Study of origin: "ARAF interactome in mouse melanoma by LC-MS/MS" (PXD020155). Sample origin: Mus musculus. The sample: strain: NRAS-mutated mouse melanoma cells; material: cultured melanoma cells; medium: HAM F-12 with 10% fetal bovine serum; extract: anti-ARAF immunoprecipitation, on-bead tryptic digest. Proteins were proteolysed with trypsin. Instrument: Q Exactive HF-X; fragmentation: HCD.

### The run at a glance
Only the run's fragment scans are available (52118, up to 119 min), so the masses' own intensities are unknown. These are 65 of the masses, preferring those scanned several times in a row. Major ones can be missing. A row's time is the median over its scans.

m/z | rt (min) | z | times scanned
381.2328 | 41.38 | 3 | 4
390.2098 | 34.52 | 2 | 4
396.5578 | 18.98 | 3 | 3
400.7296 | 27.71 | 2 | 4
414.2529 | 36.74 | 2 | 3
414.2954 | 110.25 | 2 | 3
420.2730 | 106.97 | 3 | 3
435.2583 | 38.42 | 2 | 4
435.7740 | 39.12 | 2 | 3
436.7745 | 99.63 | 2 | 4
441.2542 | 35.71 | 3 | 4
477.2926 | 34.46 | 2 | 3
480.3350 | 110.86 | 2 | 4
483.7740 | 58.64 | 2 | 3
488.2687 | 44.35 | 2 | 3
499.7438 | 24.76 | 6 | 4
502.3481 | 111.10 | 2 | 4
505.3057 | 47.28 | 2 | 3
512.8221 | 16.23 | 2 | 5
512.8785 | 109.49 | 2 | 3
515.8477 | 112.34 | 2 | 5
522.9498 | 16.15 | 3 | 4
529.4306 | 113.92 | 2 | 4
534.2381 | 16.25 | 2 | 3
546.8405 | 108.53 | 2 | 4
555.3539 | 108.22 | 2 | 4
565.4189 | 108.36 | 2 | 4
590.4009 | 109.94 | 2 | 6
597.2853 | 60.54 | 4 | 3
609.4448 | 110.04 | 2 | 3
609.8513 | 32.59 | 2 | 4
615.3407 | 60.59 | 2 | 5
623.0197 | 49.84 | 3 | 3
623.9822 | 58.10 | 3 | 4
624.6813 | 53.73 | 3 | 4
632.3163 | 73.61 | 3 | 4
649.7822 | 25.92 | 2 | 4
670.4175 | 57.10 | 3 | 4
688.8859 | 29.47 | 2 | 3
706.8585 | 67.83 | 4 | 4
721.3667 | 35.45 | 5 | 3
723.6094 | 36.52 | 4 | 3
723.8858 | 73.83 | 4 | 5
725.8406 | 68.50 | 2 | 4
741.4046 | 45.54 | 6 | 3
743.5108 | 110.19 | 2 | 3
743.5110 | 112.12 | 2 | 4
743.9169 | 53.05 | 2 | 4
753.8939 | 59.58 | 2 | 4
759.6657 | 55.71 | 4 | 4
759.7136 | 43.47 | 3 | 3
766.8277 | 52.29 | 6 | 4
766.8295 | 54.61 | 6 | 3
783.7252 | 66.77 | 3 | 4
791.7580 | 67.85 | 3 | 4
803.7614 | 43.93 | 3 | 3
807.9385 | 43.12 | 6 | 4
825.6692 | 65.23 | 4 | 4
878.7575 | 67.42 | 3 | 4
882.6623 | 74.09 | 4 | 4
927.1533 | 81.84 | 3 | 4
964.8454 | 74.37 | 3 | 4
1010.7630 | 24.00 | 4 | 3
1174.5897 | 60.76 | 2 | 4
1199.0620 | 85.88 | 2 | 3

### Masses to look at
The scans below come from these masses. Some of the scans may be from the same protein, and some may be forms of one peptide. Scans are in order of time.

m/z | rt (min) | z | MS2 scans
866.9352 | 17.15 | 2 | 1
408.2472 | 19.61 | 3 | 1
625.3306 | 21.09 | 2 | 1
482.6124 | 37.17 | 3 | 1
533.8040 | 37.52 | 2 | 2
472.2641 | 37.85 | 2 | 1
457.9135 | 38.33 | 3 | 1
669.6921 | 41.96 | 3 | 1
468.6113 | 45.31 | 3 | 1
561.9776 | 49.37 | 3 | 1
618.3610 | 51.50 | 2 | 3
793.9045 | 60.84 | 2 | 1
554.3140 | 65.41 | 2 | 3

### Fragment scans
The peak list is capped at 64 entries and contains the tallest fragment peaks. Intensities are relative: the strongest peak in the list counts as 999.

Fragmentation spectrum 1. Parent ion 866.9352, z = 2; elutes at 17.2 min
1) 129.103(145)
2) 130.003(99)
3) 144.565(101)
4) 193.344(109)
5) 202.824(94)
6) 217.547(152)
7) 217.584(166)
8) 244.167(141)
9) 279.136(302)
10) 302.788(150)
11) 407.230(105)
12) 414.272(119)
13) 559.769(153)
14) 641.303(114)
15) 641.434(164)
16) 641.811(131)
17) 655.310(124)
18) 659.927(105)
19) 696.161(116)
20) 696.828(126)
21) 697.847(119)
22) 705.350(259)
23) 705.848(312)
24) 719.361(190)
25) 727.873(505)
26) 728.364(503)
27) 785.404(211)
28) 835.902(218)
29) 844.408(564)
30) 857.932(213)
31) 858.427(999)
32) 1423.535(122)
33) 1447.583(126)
Fragment matches: -
Call: no reliable match

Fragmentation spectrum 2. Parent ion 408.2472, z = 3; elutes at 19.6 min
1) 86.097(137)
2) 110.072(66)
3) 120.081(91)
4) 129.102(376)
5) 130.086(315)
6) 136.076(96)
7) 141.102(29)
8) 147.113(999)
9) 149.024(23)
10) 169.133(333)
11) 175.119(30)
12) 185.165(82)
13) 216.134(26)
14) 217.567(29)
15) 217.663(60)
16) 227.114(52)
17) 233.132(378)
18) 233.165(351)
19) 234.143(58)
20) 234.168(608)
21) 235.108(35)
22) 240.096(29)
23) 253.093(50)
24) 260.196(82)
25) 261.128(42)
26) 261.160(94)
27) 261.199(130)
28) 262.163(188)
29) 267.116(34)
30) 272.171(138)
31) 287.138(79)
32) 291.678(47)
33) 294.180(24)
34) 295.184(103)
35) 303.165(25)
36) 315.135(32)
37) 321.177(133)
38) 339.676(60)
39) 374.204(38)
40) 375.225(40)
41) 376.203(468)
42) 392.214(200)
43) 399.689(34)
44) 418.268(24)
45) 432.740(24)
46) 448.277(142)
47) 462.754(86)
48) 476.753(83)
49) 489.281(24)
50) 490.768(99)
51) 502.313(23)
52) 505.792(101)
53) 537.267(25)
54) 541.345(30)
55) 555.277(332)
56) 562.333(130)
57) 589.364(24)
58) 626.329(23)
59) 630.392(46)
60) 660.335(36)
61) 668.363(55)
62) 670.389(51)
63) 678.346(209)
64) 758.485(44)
Fragment matches:
* 86.097 = L/I immonium
* 110.072 = H immonium
* 129.102 = y1-H2O
* 130.086 = y1-NH3
* 147.113 = y1
* 185.165 = a2
* 260.196 = y2
* 375.225 = y9 3+
* 432.740 = b7 2+
* 448.277 = y7 2+
* 505.792 = y8 2+
* 562.333 = y9 2+
* 630.392 = y5
* 758.485 = y6
Call: VLDHKDRVLK
Certainty: 99%

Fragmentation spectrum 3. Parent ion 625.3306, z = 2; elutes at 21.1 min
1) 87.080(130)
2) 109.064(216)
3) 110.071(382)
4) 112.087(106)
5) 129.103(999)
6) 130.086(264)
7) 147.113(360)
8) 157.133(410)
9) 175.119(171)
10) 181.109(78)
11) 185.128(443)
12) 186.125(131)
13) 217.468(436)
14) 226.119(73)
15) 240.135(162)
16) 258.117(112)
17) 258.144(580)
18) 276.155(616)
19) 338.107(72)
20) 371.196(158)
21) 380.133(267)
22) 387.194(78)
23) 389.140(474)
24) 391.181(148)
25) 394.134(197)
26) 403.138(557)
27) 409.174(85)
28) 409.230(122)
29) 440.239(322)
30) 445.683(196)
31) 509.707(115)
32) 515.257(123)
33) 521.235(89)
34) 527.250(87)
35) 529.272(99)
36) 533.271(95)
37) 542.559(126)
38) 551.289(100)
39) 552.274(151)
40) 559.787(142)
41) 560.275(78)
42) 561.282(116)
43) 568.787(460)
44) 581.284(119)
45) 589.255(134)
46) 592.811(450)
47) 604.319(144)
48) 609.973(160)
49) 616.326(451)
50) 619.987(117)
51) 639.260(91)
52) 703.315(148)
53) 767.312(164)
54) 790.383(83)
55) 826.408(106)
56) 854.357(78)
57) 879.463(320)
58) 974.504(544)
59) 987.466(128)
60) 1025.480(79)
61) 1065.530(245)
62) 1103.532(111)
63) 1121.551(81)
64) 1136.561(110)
Fragment matches:
* 112.087 = R-NH3 immonium
* 129.103 = y1-H2O
* 130.086 = y1-NH3
* 147.113 = y1
* 157.133 = a2
* 185.128 = b2
* 186.125 = GK internal
* 258.144 = y2-H2O
* 276.155 = y2
* 371.196 = b4
* 391.181 = y3
* 440.239 = y7 2+
* 533.271 = y9 2+
* 552.274 = b10 2+
* 559.787 = y10-H2O 2+
* 560.275 = y10-NH3 2+
* 568.787 = y10 2+
* 616.326 = parent-H2O 2+
* 879.463 = y7
* 974.504 = b9
* 1065.530 = y9
* 1103.532 = b10
* 1136.561 = y10
Call: IAADFRGKDEK
Certainty: 99%

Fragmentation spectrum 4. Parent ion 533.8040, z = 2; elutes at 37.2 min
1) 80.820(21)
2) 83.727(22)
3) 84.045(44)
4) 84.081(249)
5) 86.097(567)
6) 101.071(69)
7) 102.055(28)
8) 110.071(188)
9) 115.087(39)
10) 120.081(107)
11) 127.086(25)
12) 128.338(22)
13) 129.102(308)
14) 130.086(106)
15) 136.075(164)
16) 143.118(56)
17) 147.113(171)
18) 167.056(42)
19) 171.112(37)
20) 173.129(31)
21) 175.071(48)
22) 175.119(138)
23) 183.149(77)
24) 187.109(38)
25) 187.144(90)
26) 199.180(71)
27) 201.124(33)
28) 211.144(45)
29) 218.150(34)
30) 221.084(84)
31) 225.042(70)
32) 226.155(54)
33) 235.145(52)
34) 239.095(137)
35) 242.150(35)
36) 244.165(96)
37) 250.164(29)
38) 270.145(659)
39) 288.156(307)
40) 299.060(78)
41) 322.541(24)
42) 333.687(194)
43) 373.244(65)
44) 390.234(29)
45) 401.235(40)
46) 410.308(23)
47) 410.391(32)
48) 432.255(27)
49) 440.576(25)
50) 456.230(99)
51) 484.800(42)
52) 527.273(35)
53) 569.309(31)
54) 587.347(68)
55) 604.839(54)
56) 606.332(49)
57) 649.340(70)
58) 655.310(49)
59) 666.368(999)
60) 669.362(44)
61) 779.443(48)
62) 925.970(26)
Fragment matches:
* 86.097 = L/I immonium
* 110.071 = H immonium
* 173.129 = SL-CO internal
* 175.071 = b2
* 175.119 = y1
* 183.149 = IP-CO internal
* 201.124 = SL internal
* 211.144 = IP internal
* 270.145 = b3-H2O
* 288.156 = b3
* 333.687 = y6 2+
* 373.244 = a4
* 390.234 = y7 2+
* 401.235 = b4
* 456.230 = y4
* 569.309 = y5
* 649.340 = y6-NH3
* 666.368 = y6
* 779.443 = y7
Call: SSLIPISGHR
Certainty: 99%

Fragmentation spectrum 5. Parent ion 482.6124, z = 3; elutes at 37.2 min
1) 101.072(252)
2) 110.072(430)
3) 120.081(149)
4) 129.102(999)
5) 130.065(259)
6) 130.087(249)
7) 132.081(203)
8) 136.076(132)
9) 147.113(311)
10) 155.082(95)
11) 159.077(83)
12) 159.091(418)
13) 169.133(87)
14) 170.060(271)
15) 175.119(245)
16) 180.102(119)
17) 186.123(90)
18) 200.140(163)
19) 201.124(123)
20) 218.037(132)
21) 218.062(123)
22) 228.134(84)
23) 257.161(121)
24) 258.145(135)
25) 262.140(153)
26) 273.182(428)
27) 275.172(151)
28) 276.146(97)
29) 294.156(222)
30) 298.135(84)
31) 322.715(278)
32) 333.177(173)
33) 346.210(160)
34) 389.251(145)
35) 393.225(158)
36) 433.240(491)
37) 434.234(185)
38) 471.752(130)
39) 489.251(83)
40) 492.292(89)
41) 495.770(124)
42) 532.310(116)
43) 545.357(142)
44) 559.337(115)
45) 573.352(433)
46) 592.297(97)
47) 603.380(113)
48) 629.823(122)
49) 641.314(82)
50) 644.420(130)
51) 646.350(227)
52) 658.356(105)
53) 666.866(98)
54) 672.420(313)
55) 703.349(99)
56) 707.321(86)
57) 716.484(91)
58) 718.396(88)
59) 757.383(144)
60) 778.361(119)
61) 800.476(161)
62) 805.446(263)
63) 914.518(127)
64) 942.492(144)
Fragment matches:
* 101.072 = Q immonium
* 120.081 = F immonium
* 129.102 = y1-H2O
* 130.087 = y1-NH3
* 147.113 = y1
* 257.161 = y2-H2O
* 258.145 = y2-NH3
* 275.172 = y2
* 346.210 = y3
* 433.240 = y4
* 532.310 = y5
* 545.357 = a5
* 573.352 = b5
* 644.420 = a6
* 646.350 = y6
* 658.356 = y12-NH3 2+
* 666.866 = y12 2+
* 672.420 = b6
* 757.383 = y7-NH3
* 800.476 = b7
* 914.518 = b8
Call: IGRFVVQNVSAQK
Certainty: 99%

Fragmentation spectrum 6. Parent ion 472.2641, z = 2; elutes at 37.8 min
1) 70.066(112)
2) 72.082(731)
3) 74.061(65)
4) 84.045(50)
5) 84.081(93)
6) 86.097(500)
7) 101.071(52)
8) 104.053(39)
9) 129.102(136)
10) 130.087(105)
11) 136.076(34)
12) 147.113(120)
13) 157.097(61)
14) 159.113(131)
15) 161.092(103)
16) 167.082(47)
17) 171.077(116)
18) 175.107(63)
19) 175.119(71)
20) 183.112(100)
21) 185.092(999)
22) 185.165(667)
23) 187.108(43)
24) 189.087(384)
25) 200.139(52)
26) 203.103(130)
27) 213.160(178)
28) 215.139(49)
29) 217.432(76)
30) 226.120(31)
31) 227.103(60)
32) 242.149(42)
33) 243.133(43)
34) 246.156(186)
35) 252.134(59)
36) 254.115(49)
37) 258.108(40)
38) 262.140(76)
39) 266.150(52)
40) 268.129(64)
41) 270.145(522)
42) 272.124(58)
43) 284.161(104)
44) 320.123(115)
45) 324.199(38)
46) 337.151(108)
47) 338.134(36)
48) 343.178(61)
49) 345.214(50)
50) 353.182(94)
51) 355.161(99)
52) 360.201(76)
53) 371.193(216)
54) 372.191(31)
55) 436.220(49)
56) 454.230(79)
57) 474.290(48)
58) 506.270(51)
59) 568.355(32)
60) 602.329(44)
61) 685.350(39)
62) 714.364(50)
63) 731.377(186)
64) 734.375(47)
Fragment matches:
* 72.082 = V immonium
* 84.045 = E-H2O immonium
* 86.097 = L/I immonium
* 101.071 = Q immonium
* 175.119 = y1
* 185.165 = a2
* 213.160 = b2
* 343.178 = y3-NH3
* 360.201 = y3
* 602.329 = y5
* 731.377 = y6
Call: VLEELGQR
Certainty: 85%
Close rivals: another sequence or form, probability 15%

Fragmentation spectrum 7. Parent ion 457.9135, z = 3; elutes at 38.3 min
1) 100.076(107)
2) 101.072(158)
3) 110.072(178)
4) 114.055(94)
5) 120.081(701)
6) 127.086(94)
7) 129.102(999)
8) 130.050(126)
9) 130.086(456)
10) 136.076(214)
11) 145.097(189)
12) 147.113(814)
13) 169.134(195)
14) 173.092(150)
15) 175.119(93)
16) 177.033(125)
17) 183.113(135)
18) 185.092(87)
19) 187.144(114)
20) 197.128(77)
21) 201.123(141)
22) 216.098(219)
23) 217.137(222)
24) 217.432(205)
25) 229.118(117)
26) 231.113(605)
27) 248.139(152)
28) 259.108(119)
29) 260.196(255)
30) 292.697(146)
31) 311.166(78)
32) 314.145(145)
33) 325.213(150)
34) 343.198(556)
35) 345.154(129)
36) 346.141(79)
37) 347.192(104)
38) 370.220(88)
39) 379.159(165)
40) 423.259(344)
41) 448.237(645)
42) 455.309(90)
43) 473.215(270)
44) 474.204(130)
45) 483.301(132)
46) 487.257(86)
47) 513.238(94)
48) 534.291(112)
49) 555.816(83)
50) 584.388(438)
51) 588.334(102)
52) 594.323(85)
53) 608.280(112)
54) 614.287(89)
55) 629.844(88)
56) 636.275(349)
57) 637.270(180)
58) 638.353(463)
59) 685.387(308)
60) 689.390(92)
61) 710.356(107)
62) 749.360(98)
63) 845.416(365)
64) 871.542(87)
Fragment matches: -
Call: no confident match

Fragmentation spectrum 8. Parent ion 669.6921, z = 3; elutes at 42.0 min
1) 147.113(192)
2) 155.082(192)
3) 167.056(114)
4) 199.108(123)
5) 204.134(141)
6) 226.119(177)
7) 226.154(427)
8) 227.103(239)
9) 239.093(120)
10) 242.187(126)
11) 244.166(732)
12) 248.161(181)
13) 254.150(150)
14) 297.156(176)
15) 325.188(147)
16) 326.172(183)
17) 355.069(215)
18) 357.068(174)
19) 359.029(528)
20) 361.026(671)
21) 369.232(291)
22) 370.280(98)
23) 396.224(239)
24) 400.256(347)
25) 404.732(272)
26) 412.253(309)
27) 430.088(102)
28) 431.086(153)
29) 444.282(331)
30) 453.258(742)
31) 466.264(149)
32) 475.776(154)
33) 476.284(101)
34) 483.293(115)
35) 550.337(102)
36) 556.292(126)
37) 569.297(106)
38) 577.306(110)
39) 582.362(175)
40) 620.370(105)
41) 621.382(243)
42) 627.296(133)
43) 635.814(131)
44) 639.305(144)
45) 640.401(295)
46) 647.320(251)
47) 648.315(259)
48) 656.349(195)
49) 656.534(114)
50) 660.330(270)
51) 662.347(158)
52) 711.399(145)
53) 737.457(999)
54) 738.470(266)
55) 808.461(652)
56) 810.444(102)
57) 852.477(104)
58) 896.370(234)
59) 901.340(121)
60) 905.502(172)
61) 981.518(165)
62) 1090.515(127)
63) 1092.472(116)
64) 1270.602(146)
Fragment matches:
* 147.113 = y1
* 226.154 = y2-H2O
* 242.187 = b2
* 244.166 = y2
* 369.232 = y7 2+
* 370.280 = b3
* 444.282 = y4
* 569.297 = b10-H2O 2+
* 627.296 = b11-NH3 2+
* 635.814 = b11 2+
* 640.401 = y6
* 737.457 = y7
* 852.477 = y8
* 981.518 = y9
* 1270.602 = b11
Call: KLKPQENGMEDPPVSLPK
Certainty: 99%
Probably co-isolated: QEQHEEEKAPEVSPAQPKPGVAAPPEVAPAPK/5 at m/z 669.34, with y4 412.253, y5 483.293, y6 582.362, y7 711.399, y8 808.461

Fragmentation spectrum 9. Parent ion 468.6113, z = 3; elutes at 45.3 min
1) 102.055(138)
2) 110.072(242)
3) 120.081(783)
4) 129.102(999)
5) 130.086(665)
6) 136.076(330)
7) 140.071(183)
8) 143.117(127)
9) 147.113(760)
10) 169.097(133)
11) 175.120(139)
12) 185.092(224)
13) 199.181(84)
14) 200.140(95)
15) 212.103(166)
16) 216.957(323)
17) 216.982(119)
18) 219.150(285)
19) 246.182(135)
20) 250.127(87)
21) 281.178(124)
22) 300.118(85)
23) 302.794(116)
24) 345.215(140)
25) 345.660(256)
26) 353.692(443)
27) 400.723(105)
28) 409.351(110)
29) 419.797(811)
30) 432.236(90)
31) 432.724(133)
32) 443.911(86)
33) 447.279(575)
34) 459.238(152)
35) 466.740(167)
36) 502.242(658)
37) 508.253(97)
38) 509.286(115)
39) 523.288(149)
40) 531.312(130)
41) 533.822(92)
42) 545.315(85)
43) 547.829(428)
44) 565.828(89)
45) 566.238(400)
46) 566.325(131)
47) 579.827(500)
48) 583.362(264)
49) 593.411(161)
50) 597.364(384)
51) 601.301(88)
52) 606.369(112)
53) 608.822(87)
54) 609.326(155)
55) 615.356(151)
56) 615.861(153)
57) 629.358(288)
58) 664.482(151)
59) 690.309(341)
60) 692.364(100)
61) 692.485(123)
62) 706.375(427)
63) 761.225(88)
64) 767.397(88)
Fragment matches:
* 120.081 = F immonium
* 129.102 = y1-H2O
* 130.086 = y1-NH3
* 147.113 = y1
* 246.182 = y2
* 419.797 = y7 2+
* 447.279 = parent-CH4SO 3+
* 466.740 = b7 2+
* 502.242 = b4-CH4SO
* 523.288 = b8 2+
* 566.238 = b4
* 579.827 = b9 2+
* 593.411 = PIRIL internal
* 629.358 = b10 2+
* 692.485 = PIRILV internal
Call: FM(ox)RDPIRILVK
Certainty: 99%

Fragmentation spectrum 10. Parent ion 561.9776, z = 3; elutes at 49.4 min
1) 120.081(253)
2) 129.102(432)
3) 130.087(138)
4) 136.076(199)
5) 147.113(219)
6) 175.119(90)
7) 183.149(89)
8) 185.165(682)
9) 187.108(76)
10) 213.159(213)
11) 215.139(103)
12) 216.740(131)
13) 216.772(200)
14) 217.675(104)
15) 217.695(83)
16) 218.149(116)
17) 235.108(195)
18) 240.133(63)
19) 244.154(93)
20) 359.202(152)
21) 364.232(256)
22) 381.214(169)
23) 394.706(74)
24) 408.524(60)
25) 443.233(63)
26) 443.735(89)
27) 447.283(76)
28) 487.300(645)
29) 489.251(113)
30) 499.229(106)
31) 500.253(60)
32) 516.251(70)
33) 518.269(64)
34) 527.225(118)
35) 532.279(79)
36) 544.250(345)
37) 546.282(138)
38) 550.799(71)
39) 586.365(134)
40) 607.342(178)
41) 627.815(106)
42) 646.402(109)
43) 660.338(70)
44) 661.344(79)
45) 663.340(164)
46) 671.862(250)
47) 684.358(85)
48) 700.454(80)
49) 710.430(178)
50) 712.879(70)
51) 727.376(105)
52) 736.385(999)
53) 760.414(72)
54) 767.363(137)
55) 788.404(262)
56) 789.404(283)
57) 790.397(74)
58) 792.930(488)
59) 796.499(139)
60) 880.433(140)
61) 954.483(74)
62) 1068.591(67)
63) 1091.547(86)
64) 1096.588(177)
Fragment matches:
* 129.102 = y1-H2O
* 130.087 = y1-NH3
* 136.076 = Y immonium
* 147.113 = y1
* 185.165 = a2
* 213.159 = b2
* 218.149 = y2
* 381.214 = y3
* 518.269 = y4
* 550.799 = y9 2+
* 607.342 = y10 2+
* 671.862 = y11 2+
* 727.376 = y12-H2O 2+
* 736.385 = y12 2+
* 792.930 = y13 2+
Call: VLEELGQRLQHYAK
Certainty: 99%
Probably co-isolated: DFQLRQPPLVPSRK/3 at m/z 560.99, with y4 487.300, y5 586.365, b6 788.404, y7 796.499

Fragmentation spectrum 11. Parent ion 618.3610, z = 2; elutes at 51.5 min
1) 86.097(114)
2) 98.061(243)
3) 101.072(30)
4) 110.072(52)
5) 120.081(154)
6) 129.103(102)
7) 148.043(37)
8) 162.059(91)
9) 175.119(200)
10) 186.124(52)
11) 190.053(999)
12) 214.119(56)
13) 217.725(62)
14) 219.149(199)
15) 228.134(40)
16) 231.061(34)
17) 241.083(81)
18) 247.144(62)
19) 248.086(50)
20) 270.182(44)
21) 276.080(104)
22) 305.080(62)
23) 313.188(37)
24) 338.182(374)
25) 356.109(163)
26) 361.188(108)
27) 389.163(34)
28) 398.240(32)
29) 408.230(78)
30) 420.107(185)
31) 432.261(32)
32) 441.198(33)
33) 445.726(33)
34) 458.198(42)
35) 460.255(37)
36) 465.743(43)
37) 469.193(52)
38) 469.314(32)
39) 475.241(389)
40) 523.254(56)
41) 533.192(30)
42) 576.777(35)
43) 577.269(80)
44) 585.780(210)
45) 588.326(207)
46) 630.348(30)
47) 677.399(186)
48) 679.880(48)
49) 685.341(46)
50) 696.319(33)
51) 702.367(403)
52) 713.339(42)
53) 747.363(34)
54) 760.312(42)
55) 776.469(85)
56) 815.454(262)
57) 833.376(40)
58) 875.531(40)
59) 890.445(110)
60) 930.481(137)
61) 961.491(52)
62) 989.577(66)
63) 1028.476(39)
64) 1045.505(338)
Fragment matches:
* 120.081 = F immonium
* 129.103 = y1-H2O
* 219.149 = a2
* 247.144 = b2
* 361.188 = b3
* 432.261 = a4
* 460.255 = b4
* 677.399 = y6
* 776.469 = y7
* 875.531 = y8
* 989.577 = y9
Call: FVNVVPTFGKK
Certainty: 90%

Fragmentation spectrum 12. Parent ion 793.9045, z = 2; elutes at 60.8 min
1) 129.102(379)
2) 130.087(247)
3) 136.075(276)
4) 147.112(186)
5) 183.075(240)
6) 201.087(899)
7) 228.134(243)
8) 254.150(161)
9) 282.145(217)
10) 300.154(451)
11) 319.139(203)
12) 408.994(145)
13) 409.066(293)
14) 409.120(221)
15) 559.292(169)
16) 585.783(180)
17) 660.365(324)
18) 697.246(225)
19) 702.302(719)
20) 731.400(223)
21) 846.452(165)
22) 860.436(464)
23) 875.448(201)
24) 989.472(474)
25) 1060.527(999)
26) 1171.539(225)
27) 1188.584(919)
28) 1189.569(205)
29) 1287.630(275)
Fragment matches:
* 183.075 = b2-H2O
* 201.087 = b2
* 228.134 = VQ internal
* 282.145 = b3-H2O
* 300.154 = b3
* 585.783 = y11-H2O 2+
* 660.365 = y6
* 731.400 = y7
* 860.436 = y8
* 989.472 = y9
* 1060.527 = y10
* 1171.539 = y11-NH3
* 1188.584 = y11
* 1287.630 = y12
Call: EAVVQAEEAAAEITR
Certainty: 99%

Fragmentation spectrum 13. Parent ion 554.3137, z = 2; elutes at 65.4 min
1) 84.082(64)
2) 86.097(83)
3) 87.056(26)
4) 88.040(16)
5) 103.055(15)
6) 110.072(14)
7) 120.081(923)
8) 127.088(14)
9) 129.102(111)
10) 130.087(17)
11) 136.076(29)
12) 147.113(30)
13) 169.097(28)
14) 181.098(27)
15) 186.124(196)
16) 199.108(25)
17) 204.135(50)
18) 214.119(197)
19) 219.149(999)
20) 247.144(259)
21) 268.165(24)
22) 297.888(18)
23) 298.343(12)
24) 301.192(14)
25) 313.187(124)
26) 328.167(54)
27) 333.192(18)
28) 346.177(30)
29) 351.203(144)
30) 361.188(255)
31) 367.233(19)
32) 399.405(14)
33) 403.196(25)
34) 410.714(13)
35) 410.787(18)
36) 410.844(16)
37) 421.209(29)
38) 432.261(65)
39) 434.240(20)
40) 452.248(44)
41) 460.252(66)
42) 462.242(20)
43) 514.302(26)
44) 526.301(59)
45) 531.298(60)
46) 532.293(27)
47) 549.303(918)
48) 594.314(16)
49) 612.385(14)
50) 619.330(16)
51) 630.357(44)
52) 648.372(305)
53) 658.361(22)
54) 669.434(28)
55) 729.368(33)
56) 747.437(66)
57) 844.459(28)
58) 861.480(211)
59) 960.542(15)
Against scan 11, the neutral mass is about 128.09 Da lighter. Recurring here: that scan's b2, b3 and b4. Shifted by that mass: scan 11's y6 to 549.303 (y5 here), y7 to 648.372 (y6 here), y8 to 747.437 (y7 here), y9 to 861.480 (y8 here).
Fragment matches:
* 84.082 = K-NH3 immonium
* 87.056 = N immonium
* 120.081 = F immonium
* 129.102 = y1-H2O
* 130.087 = y1-NH3
* 147.113 = y1
* 181.098 = PT-H2O internal
* 186.124 = y2-H2O
* 199.108 = PT internal
* 204.135 = y2
* 214.119 = VN internal
* 219.149 = a2
* 247.144 = b2
* 313.187 = VNV internal
* 328.167 = PTF-H2O internal
* 333.192 = a3
* 346.177 = PTF internal
* 351.203 = y3
* 361.188 = b3
* 403.196 = PTFG internal
* 432.261 = a4
* 434.240 = y4-H2O
* 452.248 = y4
* 460.252 = b4
* 531.298 = y5-H2O
* 549.303 = y5
* 630.357 = y6-H2O
* 648.372 = y6
* 747.437 = y7
* 844.459 = y8-NH3
* 861.480 = y8
* 960.542 = y9
Call: FVNVVPTFGK
Certainty: 99%

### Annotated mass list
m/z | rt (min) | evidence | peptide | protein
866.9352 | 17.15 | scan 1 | unlabelled | -
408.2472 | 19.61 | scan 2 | VLDHKDRVLK | Sap130
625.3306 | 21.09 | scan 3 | IAADFRGKDEK | Hsph1
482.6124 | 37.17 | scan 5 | IGRFVVQNVSAQK | Hsph1
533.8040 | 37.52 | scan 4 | SSLIPISGHR | Sap130
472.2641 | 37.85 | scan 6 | VLEELGQR | Hsph1
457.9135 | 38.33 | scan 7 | unlabelled | -
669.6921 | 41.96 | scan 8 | KLKPQENGMEDPPVSLPK | Nop56
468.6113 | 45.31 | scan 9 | FM(ox)RDPIRILVK | Eif4a1 (or a close relative)
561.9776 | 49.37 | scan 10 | VLEELGQRLQHYAK | Hsph1
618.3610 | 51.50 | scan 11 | FVNVVPTFGKK | Fau
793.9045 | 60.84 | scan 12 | EAVVQAEEAAAEITR | Nop56
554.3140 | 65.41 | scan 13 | FVNVVPTFGK | Fau

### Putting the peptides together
- Scans 2 and 4: 2 peptides of Histone deacetylase complex subunit SAP130 (Sap130, Q8BIH0). These scans cover residues 428-437 and 1028-1037 of its 1057 residues.
- Scans 3, 5, 6 and 10: 4 peptides of Heat shock protein 105 kDa (Hsph1, Q61699). These scans cover residues 459-471 and 716-740 of its 858 residues.
- Scans 8 and 12: 2 peptides of Nucleolar protein 56 (Nop56, Q9D6Z1). These scans cover residues 423-437 and 483-500 of its 580 residues.
- Scans 11 and 13: 2 peptides of Ubiquitin-like FUBI-ribosomal protein eS30 fusion protein (Fau, P62862). These scans cover residues 116-126 of its 133 residues.